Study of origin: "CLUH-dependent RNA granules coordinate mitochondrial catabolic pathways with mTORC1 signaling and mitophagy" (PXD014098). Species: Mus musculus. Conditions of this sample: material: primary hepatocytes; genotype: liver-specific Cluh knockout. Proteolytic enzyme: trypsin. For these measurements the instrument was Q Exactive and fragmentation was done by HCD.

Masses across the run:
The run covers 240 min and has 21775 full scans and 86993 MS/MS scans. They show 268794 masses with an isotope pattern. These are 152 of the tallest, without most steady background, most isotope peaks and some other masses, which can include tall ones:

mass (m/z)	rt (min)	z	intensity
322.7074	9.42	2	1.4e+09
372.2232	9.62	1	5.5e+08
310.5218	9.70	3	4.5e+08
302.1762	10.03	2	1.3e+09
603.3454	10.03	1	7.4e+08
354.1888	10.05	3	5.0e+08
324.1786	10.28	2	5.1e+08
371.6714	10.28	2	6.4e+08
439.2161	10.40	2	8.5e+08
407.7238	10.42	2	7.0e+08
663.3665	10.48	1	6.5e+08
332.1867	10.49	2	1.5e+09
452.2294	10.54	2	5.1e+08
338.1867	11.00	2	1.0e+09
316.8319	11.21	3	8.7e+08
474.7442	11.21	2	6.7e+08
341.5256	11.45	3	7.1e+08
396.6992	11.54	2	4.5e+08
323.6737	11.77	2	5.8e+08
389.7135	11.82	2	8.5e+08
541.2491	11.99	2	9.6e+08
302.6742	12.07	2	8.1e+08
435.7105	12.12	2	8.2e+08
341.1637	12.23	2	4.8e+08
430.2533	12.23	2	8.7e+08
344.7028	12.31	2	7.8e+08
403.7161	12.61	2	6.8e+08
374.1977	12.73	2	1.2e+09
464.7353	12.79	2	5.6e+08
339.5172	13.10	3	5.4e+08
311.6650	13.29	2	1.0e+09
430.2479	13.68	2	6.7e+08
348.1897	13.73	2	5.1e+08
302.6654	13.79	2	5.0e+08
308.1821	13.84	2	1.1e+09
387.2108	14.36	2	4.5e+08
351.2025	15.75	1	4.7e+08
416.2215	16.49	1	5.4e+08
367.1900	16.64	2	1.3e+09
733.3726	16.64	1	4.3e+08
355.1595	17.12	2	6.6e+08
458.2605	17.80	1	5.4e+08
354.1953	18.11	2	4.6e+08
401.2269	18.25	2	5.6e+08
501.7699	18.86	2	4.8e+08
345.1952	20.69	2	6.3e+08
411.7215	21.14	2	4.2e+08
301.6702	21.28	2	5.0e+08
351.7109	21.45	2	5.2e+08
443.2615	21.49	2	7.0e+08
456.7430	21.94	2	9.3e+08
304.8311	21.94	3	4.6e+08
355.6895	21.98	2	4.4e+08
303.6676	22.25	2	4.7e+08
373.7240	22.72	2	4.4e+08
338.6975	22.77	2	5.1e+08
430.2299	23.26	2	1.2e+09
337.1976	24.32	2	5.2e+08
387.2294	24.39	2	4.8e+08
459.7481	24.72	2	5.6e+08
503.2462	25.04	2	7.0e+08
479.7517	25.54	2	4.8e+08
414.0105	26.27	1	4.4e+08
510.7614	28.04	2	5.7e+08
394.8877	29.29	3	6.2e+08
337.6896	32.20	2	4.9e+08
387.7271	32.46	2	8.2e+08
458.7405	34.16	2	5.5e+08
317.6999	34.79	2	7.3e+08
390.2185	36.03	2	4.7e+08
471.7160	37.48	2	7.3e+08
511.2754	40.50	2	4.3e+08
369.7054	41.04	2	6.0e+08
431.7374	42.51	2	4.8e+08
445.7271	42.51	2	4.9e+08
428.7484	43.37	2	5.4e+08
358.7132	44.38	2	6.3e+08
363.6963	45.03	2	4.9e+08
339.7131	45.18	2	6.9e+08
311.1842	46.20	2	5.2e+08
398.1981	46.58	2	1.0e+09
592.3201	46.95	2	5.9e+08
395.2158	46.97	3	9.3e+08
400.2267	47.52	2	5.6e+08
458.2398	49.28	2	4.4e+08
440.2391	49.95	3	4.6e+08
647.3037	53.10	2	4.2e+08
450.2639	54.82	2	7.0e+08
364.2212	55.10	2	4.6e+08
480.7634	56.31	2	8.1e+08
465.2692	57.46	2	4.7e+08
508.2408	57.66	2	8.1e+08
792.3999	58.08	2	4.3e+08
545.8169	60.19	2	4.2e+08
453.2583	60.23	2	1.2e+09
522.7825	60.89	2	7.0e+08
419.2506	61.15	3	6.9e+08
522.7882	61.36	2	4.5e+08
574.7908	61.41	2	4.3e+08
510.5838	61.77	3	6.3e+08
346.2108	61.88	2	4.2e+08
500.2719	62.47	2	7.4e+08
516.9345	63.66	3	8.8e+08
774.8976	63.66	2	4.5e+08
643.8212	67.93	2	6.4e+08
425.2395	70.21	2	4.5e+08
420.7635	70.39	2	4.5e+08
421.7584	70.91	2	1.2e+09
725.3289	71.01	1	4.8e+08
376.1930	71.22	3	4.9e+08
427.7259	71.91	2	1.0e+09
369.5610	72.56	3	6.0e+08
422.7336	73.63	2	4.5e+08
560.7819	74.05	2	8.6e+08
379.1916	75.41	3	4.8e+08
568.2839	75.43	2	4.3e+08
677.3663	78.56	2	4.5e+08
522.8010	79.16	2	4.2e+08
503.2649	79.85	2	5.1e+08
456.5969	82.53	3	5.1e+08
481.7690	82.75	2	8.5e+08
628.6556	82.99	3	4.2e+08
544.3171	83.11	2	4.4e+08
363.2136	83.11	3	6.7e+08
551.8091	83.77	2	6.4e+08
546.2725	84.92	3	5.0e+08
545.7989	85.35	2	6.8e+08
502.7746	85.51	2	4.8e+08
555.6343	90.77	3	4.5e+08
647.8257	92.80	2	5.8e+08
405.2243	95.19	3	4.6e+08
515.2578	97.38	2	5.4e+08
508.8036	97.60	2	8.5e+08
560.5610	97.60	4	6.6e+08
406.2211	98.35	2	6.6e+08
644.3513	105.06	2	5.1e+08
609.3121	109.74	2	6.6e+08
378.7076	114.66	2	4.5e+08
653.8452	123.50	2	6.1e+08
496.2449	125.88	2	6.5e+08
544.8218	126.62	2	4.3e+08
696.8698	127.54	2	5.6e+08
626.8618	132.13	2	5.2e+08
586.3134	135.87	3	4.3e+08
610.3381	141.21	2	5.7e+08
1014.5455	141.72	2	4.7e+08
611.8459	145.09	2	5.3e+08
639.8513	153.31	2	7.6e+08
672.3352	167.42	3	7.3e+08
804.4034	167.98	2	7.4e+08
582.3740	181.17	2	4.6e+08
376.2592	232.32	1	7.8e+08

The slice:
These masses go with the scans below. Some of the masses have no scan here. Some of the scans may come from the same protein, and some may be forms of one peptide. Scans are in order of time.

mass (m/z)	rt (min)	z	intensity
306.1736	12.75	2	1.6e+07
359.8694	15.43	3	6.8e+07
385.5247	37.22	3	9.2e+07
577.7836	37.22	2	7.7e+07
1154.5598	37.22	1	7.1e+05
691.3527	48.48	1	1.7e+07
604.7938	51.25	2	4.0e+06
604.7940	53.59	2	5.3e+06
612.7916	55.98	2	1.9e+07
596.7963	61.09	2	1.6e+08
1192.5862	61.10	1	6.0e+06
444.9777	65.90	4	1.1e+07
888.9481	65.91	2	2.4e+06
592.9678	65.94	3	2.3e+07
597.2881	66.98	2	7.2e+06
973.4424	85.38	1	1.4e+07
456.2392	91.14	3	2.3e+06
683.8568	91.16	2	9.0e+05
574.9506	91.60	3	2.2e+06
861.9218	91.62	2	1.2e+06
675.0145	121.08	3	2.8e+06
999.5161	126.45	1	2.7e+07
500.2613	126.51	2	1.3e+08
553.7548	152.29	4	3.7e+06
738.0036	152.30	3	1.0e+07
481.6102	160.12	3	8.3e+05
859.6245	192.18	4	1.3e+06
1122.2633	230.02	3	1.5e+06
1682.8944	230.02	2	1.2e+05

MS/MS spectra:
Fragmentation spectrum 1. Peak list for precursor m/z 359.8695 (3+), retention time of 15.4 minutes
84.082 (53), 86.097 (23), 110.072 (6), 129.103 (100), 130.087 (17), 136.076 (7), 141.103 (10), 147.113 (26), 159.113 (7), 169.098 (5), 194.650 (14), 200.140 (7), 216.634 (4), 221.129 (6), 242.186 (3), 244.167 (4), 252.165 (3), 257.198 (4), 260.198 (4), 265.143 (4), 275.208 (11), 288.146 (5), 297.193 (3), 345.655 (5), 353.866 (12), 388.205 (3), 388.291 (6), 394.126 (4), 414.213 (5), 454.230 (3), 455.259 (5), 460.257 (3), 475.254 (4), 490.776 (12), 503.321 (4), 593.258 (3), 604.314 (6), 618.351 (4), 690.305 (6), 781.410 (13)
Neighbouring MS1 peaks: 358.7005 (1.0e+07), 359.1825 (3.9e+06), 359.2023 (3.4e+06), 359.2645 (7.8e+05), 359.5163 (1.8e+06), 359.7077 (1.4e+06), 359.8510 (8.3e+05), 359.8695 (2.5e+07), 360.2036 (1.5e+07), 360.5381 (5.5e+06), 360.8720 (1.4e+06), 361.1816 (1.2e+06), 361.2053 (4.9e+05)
Call: LFDQAN(+0.98)KLK - 80%
Fragment annotation: y_1 at 147.113, y_2 at 260.198, y_3 at 388.291, y_3++ at 194.650, y_4 at 503.321, y_4++ at 252.165, b_6 at 690.305, y_1-H2O at 129.103, y_1-NH3 at 130.087, y_2-H2O at 242.186, precursor-H2O+++ at 353.866, immonium K-NH3 at 84.082, immonium L/I at 86.097

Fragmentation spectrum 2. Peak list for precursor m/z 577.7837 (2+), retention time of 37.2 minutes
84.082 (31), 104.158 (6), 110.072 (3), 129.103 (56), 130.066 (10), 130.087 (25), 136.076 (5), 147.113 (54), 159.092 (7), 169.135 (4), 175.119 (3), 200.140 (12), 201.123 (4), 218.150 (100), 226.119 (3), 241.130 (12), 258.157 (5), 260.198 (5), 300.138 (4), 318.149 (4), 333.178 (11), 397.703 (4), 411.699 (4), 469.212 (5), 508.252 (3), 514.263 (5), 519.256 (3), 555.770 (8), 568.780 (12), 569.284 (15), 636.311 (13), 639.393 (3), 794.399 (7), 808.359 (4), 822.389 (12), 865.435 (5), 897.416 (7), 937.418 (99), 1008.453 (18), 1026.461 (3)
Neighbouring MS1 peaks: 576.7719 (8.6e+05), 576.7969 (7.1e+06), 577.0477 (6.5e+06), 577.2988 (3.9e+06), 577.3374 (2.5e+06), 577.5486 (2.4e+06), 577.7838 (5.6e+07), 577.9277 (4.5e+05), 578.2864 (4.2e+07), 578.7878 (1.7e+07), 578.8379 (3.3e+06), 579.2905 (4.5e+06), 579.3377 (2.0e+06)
Call: TRYSAGWDAK - 99%
Fragment annotation: y_1 at 147.113, y_2 at 218.150, y_3 at 333.178, y_4 at 519.256, y_8 at 897.416, b_2 at 258.157, b_4 at 508.252, b_6 at 636.311, b_7 at 822.389, b_7++ at 411.699, b_8 at 937.418, b_8++ at 469.212, b_9 at 1008.453, y_1-H2O at 129.103, y_1-NH3 at 130.087, y_2-H2O at 200.140, y_2-NH3 at 201.123, b_2-NH3 at 241.130, a_7 at 794.399, precursor-H2O++ at 568.780, immonium K-NH3 at 84.082, immonium Y at 136.076, immonium W at 159.092, precursor-H2O++ iso1 at 569.284

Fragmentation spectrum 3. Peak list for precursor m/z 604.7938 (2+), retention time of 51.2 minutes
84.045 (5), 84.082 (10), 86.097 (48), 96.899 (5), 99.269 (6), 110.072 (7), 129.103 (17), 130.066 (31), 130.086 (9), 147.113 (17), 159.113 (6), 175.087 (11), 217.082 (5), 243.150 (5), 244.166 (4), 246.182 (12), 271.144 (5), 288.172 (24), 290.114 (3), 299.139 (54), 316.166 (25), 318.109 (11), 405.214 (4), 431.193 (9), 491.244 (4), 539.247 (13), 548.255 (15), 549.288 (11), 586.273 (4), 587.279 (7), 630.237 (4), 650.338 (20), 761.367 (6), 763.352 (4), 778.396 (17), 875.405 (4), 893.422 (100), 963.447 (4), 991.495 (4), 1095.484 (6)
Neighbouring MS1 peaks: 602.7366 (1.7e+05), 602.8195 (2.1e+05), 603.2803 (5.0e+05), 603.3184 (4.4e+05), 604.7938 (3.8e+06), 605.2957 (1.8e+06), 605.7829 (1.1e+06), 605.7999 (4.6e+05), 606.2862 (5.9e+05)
Call: LW(+15.99)DQTSSEVK - 90%
Fragment annotation: y_1 at 147.113, y_2 at 246.182, y_5 at 549.288, y_6 at 650.338, y_7 at 778.396, y_8 at 893.422, y_9++ at 548.255, b_2 at 316.166, b_3 at 431.193, y_1-H2O at 129.103, y_1-NH3 at 130.086, y_7-NH3 at 761.367, y_8-H2O at 875.405, y_9-H2O++ at 539.247, a_2 at 288.172, int(SE) at 217.082, int(W(+15.99)D-CO) at 290.114, int(W(+15.99)D) at 318.109, immonium E-H2O at 84.045, immonium K-NH3 at 84.082, immonium L/I at 86.097

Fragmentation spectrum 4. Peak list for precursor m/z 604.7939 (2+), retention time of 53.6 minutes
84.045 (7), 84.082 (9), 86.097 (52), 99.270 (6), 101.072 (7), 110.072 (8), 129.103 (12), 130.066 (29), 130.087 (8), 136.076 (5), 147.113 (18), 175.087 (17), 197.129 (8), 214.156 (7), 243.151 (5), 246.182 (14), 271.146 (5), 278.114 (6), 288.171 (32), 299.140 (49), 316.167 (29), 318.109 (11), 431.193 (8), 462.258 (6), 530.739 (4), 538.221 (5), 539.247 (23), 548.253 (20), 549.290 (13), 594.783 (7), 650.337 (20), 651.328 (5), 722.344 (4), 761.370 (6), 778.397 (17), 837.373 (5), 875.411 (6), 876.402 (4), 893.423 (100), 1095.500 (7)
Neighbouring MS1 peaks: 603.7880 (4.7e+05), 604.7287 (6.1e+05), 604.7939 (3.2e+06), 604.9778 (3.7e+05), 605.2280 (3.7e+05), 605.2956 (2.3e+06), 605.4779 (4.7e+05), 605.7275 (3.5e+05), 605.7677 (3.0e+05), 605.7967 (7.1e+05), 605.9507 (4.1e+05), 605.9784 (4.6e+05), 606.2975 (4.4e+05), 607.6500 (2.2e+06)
Same precursor as scan 3, but 2 min later. The peaks in common include scan 3's b_3, y_1, y_2, y_5, y_6, y_7, y_8 and y_9++.
Call: LW(+15.99)DQTSSEVK - 90%
Fragment annotation: y_1 at 147.113, y_2 at 246.182, y_4 at 462.258, y_5 at 549.290, y_6 at 650.337, y_7 at 778.397, y_8 at 893.423, y_9 at 1095.500, y_9++ at 548.253, b_2 at 316.167, b_3 at 431.193, y_1-H2O at 129.103, y_1-NH3 at 130.087, y_7-NH3 at 761.370, y_8-H2O at 875.411, y_8-NH3 at 876.402, y_9-H2O++ at 539.247, a_2 at 288.171, int(W(+15.99)D) at 318.109, immonium E-H2O at 84.045, immonium K-NH3 at 84.082, immonium L/I at 86.097, immonium Q at 101.072

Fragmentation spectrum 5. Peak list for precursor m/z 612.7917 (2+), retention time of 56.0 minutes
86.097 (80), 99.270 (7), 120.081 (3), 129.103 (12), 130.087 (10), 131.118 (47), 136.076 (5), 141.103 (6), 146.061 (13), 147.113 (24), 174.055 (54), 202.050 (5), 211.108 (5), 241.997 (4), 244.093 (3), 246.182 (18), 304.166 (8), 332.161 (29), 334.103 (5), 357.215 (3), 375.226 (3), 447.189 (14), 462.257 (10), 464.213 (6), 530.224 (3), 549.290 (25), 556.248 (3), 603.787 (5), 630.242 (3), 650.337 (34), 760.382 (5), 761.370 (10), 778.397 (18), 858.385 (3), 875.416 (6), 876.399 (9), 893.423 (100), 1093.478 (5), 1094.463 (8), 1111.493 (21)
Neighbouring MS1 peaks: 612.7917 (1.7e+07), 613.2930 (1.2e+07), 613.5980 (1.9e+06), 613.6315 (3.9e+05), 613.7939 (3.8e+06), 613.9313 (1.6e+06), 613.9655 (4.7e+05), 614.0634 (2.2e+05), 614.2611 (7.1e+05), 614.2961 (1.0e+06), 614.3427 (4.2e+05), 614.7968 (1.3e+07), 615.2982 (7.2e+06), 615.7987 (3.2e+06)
Relative to scan 4, the neutral mass is about 16.00 Da heavier. Recurring here: that scan's y_1, y_2, y_4, y_5, y_6, y_7 and y_8. Moved by the same mass, divided by the ion's charge: that scan's b_2 to 332.161, b_3 to 447.189, y_9 to 1111.493, y_9++ to 556.248.
Call: LW(+31.99)DQTSSEVK - 90%
Fragment annotation: y_1 at 147.113, y_2 at 246.182, y_3 at 375.226, y_4 at 462.257, y_5 at 549.290, y_6 at 650.337, y_7 at 778.397, y_8 at 893.423, y_9 at 1111.493, y_9++ at 556.248, b_2 at 332.161, b_3 at 447.189, y_1-H2O at 129.103, y_1-NH3 at 130.087, y_3-H2O at 357.215, y_7-H2O at 760.382, y_7-NH3 at 761.370, y_8-H2O at 875.416, y_8-NH3 at 876.399, y_9-H2O at 1093.478, y_9-NH3 at 1094.463, a_2 at 304.166, precursor-H2O++ at 603.787, int(DQ) at 244.093, int(W(+31.99)D) at 334.103, immonium L/I at 86.097

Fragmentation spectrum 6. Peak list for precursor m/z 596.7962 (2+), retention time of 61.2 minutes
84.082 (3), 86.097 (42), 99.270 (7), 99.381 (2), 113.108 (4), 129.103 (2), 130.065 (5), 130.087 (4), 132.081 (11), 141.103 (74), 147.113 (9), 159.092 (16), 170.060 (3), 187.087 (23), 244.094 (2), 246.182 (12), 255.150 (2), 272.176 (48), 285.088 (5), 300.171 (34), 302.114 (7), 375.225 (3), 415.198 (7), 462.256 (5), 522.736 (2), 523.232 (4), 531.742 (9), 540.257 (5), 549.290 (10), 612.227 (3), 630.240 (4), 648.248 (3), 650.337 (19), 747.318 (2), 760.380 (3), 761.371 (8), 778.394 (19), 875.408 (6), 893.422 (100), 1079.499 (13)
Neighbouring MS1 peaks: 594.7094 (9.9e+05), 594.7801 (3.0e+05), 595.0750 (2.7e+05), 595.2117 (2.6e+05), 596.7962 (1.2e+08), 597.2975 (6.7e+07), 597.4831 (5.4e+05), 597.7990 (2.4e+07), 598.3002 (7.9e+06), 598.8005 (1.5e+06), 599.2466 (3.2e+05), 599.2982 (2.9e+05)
Against scan 3, this peptide measures about 16.00 Da lighter. Recurring here: that scan's y_1, y_2, y_5, y_6, y_7 and y_8. Moved by the same mass, divided by the ion's charge: scan 3's b_2 to 300.171, b_3 to 415.198, y_9++ to 540.257.
Call: LWDQTSSEVK - 99%
Fragment annotation: y_1 at 147.113, y_2 at 246.182, y_3 at 375.225, y_4 at 462.256, y_5 at 549.290, y_6 at 650.337, y_7 at 778.394, y_8 at 893.422, y_9 at 1079.499, y_9++ at 540.257, b_2 at 300.171, b_3 at 415.198, y_1-H2O at 129.103, y_1-NH3 at 130.087, y_7-H2O at 760.380, y_7-NH3 at 761.371, y_8-H2O at 875.408, y_9-NH3++ at 531.742, a_2 at 272.176, int(DQ) at 244.094, int(WD) at 302.114, immonium K-NH3 at 84.082, immonium L/I at 86.097, immonium W at 159.092

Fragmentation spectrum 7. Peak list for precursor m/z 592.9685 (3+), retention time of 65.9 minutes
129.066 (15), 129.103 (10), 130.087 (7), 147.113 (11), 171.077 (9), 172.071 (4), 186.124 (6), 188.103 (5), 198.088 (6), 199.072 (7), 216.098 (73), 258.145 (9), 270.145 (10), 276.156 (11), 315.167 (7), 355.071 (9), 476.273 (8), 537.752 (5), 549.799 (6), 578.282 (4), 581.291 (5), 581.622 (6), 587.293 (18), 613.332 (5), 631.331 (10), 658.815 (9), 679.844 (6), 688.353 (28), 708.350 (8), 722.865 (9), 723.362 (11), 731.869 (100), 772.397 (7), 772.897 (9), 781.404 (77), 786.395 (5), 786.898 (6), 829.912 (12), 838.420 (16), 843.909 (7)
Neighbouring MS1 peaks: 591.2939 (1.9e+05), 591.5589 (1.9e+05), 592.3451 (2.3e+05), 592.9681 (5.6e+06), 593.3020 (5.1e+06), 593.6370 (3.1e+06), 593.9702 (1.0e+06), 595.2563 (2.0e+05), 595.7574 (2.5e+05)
Call: TNVSNYERLSHSIEK - 99%
Fragment annotation: y_1 at 147.113, y_2 at 276.156, y_4 at 476.273, y_5 at 613.332, y_9++ at 549.799, y_10++ at 631.331, y_11++ at 688.353, y_12++ at 731.869, y_13++ at 781.404, y_14++ at 838.420, b_2 at 216.098, b_3 at 315.167, y_1-H2O at 129.103, y_1-NH3 at 130.087, y_2-H2O at 258.145, y_11-NH3++ at 679.844, y_12-H2O++ at 722.865, y_12-NH3++ at 723.362, y_13-H2O++ at 772.397, y_13-NH3++ at 772.897, y_14-NH3++ at 829.912, b_2-H2O at 198.088, b_2-NH3 at 199.072, a_2 at 188.103, precursor-NH3+++ at 587.293

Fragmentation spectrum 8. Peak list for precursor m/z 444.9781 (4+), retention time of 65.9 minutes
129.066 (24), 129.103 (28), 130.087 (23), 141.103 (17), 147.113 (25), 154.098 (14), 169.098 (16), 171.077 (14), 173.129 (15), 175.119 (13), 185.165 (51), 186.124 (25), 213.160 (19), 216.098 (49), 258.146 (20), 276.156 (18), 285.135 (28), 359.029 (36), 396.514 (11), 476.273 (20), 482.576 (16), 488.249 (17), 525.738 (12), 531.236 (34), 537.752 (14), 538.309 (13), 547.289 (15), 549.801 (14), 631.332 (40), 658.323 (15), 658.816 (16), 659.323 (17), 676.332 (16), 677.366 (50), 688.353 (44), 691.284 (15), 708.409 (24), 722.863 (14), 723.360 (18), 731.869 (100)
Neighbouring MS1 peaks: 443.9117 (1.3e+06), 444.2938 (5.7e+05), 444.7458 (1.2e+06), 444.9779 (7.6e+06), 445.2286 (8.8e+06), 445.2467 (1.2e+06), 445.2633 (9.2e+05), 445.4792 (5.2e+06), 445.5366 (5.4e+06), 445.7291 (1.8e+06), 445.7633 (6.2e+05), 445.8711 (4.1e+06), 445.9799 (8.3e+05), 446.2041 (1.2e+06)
Same neutral mass as scan 7, in a different charge state and at about the same time. Shared peaks include scan 7's b_2, y_1, y_2, y_4, y_9++, y_10++, y_11++ and y_12++.
Call: TNVSNYERLSHSIEK - 99%
Fragment annotation: y_1 at 147.113, y_2 at 276.156, y_4 at 476.273, y_9++ at 549.801, y_10++ at 631.332, y_11++ at 688.353, y_12++ at 731.869, y_12+++ at 488.249, b_2 at 216.098, y_1-H2O at 129.103, y_1-NH3 at 130.087, y_2-H2O at 258.146, y_12-H2O++ at 722.863, y_12-NH3++ at 723.360

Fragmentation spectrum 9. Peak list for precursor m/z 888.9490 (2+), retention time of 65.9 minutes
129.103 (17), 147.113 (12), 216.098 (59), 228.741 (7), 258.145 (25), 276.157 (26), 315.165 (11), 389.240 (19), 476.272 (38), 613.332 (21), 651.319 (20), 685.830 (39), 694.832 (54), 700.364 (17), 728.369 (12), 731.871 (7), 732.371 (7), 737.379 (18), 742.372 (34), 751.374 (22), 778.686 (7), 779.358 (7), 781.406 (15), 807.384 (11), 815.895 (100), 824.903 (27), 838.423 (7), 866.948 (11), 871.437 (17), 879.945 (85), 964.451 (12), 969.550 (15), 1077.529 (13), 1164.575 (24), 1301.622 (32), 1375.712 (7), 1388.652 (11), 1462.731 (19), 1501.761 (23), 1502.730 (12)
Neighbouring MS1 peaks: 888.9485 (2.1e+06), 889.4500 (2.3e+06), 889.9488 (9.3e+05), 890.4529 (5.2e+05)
Same neutral mass as scan 8, at another charge and at about the same time. Recurring here: scan 8's b_2, y_1, y_2, y_4 and y_12++.
Call: TNVSNYERLSHSIEK - 99%
Fragment annotation: y_1 at 147.113, y_2 at 276.157, y_3 at 389.240, y_4 at 476.272, y_5 at 613.332, y_6 at 700.364, y_8 at 969.550, y_11 at 1375.712, y_12 at 1462.731, y_12++ at 731.871, y_13++ at 781.406, y_14++ at 838.423, b_2 at 216.098, b_3 at 315.165, b_8 at 964.451, b_9 at 1077.529, b_10 at 1164.575, b_11 at 1301.622, b_11++ at 651.319, b_12 at 1388.652, b_12++ at 694.832, b_13++ at 751.374, b_14++ at 815.895, y_1-H2O at 129.103, y_2-H2O at 258.145, b_12-H2O++ at 685.830, b_13-H2O++ at 742.372, b_14-NH3++ at 807.384, precursor-H2O++ at 879.945, y_12++ iso1 at 732.371

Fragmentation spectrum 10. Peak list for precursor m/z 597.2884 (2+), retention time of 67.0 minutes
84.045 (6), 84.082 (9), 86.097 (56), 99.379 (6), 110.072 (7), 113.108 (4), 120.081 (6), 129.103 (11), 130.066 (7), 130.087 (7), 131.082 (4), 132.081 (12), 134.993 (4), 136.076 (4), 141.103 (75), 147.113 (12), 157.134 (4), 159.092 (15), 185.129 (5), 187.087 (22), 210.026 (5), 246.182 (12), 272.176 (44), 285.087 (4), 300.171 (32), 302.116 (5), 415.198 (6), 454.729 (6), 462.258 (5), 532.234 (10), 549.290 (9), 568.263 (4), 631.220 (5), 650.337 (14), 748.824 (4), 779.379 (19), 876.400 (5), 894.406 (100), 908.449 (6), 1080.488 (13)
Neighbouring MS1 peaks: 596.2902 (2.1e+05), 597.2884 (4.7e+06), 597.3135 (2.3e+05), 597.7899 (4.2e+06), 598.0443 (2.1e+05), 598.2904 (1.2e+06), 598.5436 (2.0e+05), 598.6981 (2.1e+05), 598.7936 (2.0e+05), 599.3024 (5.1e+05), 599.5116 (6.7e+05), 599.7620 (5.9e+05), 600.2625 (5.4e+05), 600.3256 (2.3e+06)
Compared with scan 6, the neutral mass is about 0.98 Da heavier. Shared peaks include that scan's b_2, b_3, y_1, y_2, y_4, y_5 and y_6. Moved by the same mass: that scan's y_7 to 779.379, y_8 to 894.406, y_9 to 1080.488.
Call: LWDQ(+0.98)TSSEVK - 99%
Fragment annotation: y_1 at 147.113, y_2 at 246.182, y_4 at 462.258, y_5 at 549.290, y_6 at 650.337, y_7 at 779.379, y_8 at 894.406, y_9 at 1080.488, b_2 at 300.171, b_3 at 415.198, y_1-H2O at 129.103, y_1-NH3 at 130.087, y_8-H2O at 876.400, y_9-NH3++ at 532.234, a_2 at 272.176, int(WD) at 302.116, immonium E-H2O at 84.045, immonium K-NH3 at 84.082, immonium L/I at 86.097, immonium W at 159.092

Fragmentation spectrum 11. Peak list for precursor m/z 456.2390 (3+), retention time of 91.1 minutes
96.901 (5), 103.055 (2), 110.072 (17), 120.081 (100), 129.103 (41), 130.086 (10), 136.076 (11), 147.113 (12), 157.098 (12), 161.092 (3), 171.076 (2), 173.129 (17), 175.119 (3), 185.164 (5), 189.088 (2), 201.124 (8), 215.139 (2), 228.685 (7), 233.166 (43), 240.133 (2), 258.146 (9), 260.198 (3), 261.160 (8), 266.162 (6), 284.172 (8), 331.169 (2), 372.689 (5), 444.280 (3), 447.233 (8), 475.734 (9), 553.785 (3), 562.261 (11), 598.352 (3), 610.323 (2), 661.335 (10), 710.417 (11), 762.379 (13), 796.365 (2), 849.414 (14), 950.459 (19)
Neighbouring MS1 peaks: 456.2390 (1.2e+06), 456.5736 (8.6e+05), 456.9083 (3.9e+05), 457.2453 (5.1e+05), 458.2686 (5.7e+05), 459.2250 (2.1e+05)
Call: FLGVTSTVDYHK - 99%
Fragment annotation: y_1 at 147.113, y_2 at 284.172, y_3 at 447.233, y_4 at 562.261, y_5 at 661.335, y_5++ at 331.169, y_6 at 762.379, y_7 at 849.414, y_8 at 950.459, y_8++ at 475.734, y_10++ at 553.785, y_11++ at 610.323, b_2 at 261.160, y_1-H2O at 129.103, y_1-NH3 at 130.086, y_2-H2O at 266.162, y_6-H2O++ at 372.689, a_2 at 233.166, int(GV) at 157.098, int(TS-CO) at 161.092, int(TS-H2O) at 171.076, int(VT-CO) at 173.129, int(TS) at 189.088, int(VT) at 201.124, int(GVT-H2O) at 240.133, int(GVT) at 258.146, immonium H at 110.072, immonium F at 120.081, immonium Y at 136.076

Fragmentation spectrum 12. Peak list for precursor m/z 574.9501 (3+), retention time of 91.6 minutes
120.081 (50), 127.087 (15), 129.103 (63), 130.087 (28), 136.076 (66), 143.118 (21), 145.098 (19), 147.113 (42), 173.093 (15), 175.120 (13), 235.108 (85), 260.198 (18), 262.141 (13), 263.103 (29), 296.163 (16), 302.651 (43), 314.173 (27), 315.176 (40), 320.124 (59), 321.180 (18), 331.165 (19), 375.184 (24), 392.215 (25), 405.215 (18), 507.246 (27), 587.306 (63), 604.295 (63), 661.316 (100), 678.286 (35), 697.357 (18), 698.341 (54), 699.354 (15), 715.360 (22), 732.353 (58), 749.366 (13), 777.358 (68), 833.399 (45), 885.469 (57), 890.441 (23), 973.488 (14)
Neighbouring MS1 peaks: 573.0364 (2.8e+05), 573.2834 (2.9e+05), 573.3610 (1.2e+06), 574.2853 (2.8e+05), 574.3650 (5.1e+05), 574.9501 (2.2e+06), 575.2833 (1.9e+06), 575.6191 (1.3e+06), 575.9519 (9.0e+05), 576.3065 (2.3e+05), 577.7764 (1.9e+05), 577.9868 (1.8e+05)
Call: YTFHEVITAGPDASSK - 99%
Fragment annotation: y_1 at 147.113, y_3 at 321.180, y_4 at 392.215, y_5 at 507.246, y_6 at 604.295, y_6++ at 302.651, y_7 at 661.316, y_7++ at 331.165, y_8 at 732.353, y_9 at 833.399, b_5 at 678.286, b_6 at 777.358, b_7 at 890.441, y_1-H2O at 129.103, y_1-NH3 at 130.087, y_4-NH3 at 375.184, b_8-H2O at 973.488, a_6 at 749.366, int(TA-CO) at 145.098, int(TA) at 173.093, immonium F at 120.081, immonium Y at 136.076

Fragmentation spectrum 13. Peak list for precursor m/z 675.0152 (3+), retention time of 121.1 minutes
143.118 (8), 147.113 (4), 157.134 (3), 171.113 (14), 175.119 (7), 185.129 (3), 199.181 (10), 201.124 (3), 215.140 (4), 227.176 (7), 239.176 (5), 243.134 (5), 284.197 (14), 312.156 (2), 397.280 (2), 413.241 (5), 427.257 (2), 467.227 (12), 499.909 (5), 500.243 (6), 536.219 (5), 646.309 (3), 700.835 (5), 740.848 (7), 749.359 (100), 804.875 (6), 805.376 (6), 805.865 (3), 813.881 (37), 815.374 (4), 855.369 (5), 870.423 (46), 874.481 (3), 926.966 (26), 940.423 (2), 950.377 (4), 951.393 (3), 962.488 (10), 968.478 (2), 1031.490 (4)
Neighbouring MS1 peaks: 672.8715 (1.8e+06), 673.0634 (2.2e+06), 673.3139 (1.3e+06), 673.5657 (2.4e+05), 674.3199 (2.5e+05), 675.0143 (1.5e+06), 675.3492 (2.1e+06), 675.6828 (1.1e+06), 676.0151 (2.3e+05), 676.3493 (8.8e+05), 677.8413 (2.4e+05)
Call: VAIIEPGGFRTNVSN(+0.98)YER - 75%; or VAIIEPGGFRTN(+0.98)VSNYER - 15%
Fragment annotation for the leading candidate: y_1 at 175.119, y_3 at 467.227, y_12++ at 700.835, y_13++ at 749.359, y_14++ at 813.881, y_15++ at 870.423, y_16++ at 926.966, y_17++ at 962.488, b_2 at 171.113, b_3 at 284.197, b_4 at 397.280, y_13-NH3++ at 740.848, y_14-H2O++ at 804.875, a_2 at 143.118, int(AI-CO) at 157.134, int(AI) at 185.129, int(II-CO) at 199.181, int(IE-CO) at 215.140, int(II) at 227.176, int(IE) at 243.134, int(AIIE) at 427.257, y_14-H2O++ iso1 at 805.376

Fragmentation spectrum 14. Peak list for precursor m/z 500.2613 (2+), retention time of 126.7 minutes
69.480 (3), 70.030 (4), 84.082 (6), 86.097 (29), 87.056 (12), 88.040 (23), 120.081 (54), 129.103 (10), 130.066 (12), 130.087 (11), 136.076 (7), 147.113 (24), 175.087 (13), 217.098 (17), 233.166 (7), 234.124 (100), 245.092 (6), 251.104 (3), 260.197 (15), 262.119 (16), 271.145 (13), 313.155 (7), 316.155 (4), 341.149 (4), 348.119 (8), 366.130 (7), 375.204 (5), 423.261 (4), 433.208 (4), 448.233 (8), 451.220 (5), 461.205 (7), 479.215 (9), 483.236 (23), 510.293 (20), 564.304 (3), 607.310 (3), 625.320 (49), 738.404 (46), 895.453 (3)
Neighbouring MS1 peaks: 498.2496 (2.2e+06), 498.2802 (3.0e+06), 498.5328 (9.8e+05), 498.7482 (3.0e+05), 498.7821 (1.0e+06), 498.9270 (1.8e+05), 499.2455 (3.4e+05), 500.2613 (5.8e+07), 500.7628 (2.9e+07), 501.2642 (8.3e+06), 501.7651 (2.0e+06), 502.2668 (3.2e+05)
Call: NFLDSYIK - 99%
Fragment annotation: y_1 at 147.113, y_2 at 260.197, y_3 at 423.261, y_4 at 510.293, y_5 at 625.320, y_6 at 738.404, b_2 at 262.119, b_3 at 375.204, y_1-H2O at 129.103, y_1-NH3 at 130.087, y_5-H2O at 607.310, b_2-NH3 at 245.092, a_1 at 87.056, a_2 at 234.124, int(SY) at 251.104, int(DSY-H2O) at 348.119, int(DSY) at 366.130, int(LDSY) at 479.215, immonium K-NH3 at 84.082, immonium L/I at 86.097, immonium D at 88.040, immonium F at 120.081, immonium Y at 136.076

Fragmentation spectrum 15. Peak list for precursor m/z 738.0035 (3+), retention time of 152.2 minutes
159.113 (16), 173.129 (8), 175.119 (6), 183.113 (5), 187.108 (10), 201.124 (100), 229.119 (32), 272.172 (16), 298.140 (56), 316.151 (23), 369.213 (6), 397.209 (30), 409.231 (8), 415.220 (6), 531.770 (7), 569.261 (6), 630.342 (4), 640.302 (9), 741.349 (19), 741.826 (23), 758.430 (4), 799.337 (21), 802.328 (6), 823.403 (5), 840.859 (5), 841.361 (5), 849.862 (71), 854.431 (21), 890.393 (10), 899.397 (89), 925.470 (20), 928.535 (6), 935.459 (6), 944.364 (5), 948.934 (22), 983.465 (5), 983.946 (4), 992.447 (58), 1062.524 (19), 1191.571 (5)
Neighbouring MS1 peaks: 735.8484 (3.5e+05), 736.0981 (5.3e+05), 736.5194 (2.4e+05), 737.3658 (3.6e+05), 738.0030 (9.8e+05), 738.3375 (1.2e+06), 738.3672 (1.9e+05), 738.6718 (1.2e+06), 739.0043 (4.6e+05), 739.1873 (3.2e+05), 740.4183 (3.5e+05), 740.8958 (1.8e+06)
Call: DLSVVTDC(+57.02)MEHALTAC(+57.02)HPR - 99%
Fragment annotation: y_1 at 175.119, y_2 at 272.172, y_3 at 409.231, y_4 at 569.261, y_5 at 640.302, y_6 at 741.349, y_7 at 854.431, y_8 at 925.470, y_9 at 1062.524, y_9++ at 531.770, y_10 at 1191.571, y_12++ at 741.826, y_13++ at 799.337, y_14++ at 849.862, y_15++ at 899.397, y_16++ at 948.934, y_17++ at 992.447, b_2 at 229.119, b_3 at 316.151, b_4 at 415.220, b_8 at 890.393, y_14-H2O++ at 840.859, b_3-H2O at 298.140, b_4-H2O at 397.209, a_2 at 201.124, int(SV-CO) at 159.113, int(SV) at 187.108, y_14-H2O++ iso1 at 841.361

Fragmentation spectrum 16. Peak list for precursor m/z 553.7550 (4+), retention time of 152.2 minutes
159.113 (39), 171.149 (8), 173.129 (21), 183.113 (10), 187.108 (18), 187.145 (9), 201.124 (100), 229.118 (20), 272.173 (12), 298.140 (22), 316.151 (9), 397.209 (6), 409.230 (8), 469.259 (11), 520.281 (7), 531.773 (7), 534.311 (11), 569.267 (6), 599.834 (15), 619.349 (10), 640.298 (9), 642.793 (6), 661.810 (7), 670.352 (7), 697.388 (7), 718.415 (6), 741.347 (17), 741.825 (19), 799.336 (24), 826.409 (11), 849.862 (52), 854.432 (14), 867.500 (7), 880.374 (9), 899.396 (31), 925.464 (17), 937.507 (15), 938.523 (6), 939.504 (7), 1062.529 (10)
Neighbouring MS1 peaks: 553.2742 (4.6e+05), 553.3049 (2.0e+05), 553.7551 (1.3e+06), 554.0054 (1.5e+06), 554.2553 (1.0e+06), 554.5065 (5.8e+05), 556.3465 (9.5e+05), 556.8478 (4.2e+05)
Same neutral mass as scan 15, in a different charge state and at about the same time. Shared peaks include that scan's y_7, y_8, y_9, y_9++, y_12++, y_13++, y_14++ and y_15++.
Call: DLSVVTDC(+57.02)MEHALTAC(+57.02)HPR - 99%
Fragment annotation: y_2 at 272.173, y_3 at 409.230, y_4 at 569.267, y_5 at 640.298, y_6 at 741.347, y_7 at 854.432, y_8 at 925.464, y_9 at 1062.529, y_9++ at 531.773, y_11++ at 661.810, y_12++ at 741.825, y_13++ at 799.336, y_14++ at 849.862, y_15++ at 899.396, b_2 at 229.118, b_3 at 316.151, b_3-H2O at 298.140, b_4-H2O at 397.209, a_2 at 201.124, int(SV-CO) at 159.113, int(SV) at 187.108

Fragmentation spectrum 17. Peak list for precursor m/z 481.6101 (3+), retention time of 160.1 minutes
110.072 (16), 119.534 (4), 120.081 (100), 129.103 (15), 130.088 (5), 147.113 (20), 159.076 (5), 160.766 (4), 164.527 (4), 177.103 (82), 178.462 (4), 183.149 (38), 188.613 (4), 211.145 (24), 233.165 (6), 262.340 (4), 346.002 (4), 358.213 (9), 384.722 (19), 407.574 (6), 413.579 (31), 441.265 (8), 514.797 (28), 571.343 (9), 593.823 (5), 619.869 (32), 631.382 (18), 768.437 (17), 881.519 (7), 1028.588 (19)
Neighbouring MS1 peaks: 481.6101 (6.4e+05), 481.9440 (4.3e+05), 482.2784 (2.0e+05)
Call: GFPLFLHSNLGLK - 99%
Fragment annotation: y_1 at 147.113, y_6 at 631.382, y_7 at 768.437, y_7++ at 384.722, y_8 at 881.519, y_8++ at 441.265, y_9 at 1028.588, y_9++ at 514.797, y_10++ at 571.343, y_11++ at 619.869, y_11+++ at 413.579, y_1-H2O at 129.103, y_1-NH3 at 130.088, a_2 at 177.103, int(PL-CO) at 183.149, int(PL) at 211.145, int(FPL) at 358.213, immonium H at 110.072, immonium F at 120.081

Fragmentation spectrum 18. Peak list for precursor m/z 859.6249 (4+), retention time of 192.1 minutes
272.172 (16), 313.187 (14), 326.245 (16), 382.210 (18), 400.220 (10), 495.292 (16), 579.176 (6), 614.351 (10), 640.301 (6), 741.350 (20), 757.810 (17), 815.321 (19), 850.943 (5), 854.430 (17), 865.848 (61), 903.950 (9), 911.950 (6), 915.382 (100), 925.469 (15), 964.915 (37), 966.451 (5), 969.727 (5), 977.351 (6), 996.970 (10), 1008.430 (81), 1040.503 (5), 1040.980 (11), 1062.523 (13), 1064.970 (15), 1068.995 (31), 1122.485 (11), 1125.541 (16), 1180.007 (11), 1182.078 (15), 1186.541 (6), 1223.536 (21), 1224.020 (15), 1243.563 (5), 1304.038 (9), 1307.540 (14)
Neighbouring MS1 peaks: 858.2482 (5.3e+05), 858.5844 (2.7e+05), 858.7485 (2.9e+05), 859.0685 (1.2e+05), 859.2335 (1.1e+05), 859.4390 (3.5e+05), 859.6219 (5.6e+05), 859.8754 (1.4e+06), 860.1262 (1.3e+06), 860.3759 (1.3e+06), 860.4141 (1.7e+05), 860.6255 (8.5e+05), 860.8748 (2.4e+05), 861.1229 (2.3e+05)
Against scan 16, the neutral mass is about 1223.48 Da heavier. Shared peaks include that scan's y_2, y_5, y_6, y_7, y_8 and y_9.
Call: AIQSLTDTC(+57.02)SDDLSVVTDC(+57.02)M(+31.99)EHALTAC(+57.02)HPR - 90%
Fragment annotation: y_2 at 272.172, y_5 at 640.301, y_6 at 741.350, y_7 at 854.430, y_8 at 925.469, y_9 at 1062.523, y_12++ at 757.810, y_13++ at 815.321, y_14++ at 865.848, y_15++ at 915.382, y_16++ at 964.915, y_17++ at 1008.430, y_18++ at 1064.970, y_19++ at 1122.485, y_20++ at 1180.007, y_21++ at 1223.536, b_3 at 313.187, b_4 at 400.220, b_6 at 614.351, b_12 at 1307.540, b_4-H2O at 382.210, b_5-H2O at 495.292

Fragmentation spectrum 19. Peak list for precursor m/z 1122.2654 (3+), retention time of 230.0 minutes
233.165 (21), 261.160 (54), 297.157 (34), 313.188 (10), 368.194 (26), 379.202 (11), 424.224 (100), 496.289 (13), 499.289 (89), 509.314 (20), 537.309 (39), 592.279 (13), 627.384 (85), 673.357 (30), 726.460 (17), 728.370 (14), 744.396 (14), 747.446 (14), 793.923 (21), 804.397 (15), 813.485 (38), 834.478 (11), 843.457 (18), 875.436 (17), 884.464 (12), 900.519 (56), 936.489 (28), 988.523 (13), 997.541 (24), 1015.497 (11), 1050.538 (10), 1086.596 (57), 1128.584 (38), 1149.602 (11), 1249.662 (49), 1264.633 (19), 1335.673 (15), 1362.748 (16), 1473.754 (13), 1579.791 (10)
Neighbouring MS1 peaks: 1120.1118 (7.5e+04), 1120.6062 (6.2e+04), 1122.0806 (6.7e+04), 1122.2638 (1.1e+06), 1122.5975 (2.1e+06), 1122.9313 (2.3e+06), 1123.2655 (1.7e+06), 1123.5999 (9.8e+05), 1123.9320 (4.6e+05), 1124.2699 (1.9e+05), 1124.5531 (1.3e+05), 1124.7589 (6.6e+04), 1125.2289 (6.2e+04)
Call: LFYLPLSYMPTFLVDAMLYWSSVKPAQAL - 90%
Fragment annotation: y_5 at 499.289, y_6 at 627.384, y_7 at 726.460, y_8 at 813.485, y_9 at 900.519, y_10 at 1086.596, y_11 at 1249.662, y_12 at 1362.748, b_2 at 261.160, b_3 at 424.224, b_4 at 537.309, b_6 at 747.446, b_7 at 834.478, b_8 at 997.541, b_9 at 1128.584, b_12 at 1473.754, y_3-H2O at 313.188, y_12-NH3++ at 673.357, a_2 at 233.165, a_4 at 509.314, int(PAQ) at 297.157, int(PAQA) at 368.194, int(PLSYM) at 592.279

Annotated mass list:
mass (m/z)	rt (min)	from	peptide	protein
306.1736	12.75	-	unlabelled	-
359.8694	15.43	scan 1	LFDQAN(+0.98)KLK (uncertain)	Tjp2, if the peptide is right
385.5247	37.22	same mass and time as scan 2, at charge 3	TRYSAGWDAK	Rdh7 (or a close relative)
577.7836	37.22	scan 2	TRYSAGWDAK	Rdh7 (or a close relative)
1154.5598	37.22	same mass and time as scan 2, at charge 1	TRYSAGWDAK	Rdh7 (or a close relative)
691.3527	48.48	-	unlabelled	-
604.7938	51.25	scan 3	LW(+15.99)DQTSSEVK	Rdh7
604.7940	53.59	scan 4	LW(+15.99)DQTSSEVK	Rdh7
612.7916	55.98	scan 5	LW(+31.99)DQTSSEVK	Rdh7
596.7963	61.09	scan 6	LWDQTSSEVK	Rdh7
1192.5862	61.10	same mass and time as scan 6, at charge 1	LWDQTSSEVK	Rdh7
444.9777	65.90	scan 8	TNVSNYERLSHSIEK	Rdh7
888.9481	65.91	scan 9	TNVSNYERLSHSIEK	Rdh7
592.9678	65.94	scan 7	TNVSNYERLSHSIEK	Rdh7
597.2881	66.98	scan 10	LWDQ(+0.98)TSSEVK	Rdh7
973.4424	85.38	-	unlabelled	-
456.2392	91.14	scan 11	FLGVTSTVDYHK	Ndst1
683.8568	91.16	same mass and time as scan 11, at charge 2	FLGVTSTVDYHK	Ndst1
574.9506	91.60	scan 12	YTFHEVITAGPDASSK	Ndst1
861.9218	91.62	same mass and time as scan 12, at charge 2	YTFHEVITAGPDASSK	Ndst1
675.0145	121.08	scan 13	VAIIEPGGFRTNVSN(+0.98)YER (site uncertain)	Rdh7
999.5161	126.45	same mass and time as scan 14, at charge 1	NFLDSYIK	Rdh7
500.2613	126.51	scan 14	NFLDSYIK	Rdh7
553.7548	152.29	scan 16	DLSVVTDC(+57.02)MEHALTAC(+57.02)HPR	Rdh7
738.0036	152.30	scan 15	DLSVVTDC(+57.02)MEHALTAC(+57.02)HPR	Rdh7
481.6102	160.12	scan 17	GFPLFLHSNLGLK	Ndst1
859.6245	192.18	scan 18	AIQSLTDTC(+57.02)SDDLSVVTDC(+57.02)M(+31.99)EHALTAC(+57.02)HPR	Rdh7
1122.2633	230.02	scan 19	LFYLPLSYMPTFLVDAMLYWSSVKPAQAL	Rdh7
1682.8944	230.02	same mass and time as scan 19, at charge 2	LFYLPLSYMPTFLVDAMLYWSSVKPAQAL	Rdh7

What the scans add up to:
- Scans 2, 3, 4, 5, 6, 7, 8, 9, 10, 13, 14, 15, 16, 18 and 19: 8 peptides of Retinol dehydrogenase 7 (Rdh7, O88451). These scans cover residues 200-234 and 240-316 of its 316 residues. 1 of the peptides could also come from a close relative.
- Scans 11, 12 and 17: 3 peptides of Bifunctional heparan sulfate N-deacetylase/N-sulfotransferase 1 (Ndst1, Q3UHN9). These scans cover residues 184-196, 728-743 and 795-806 of its 882 residues.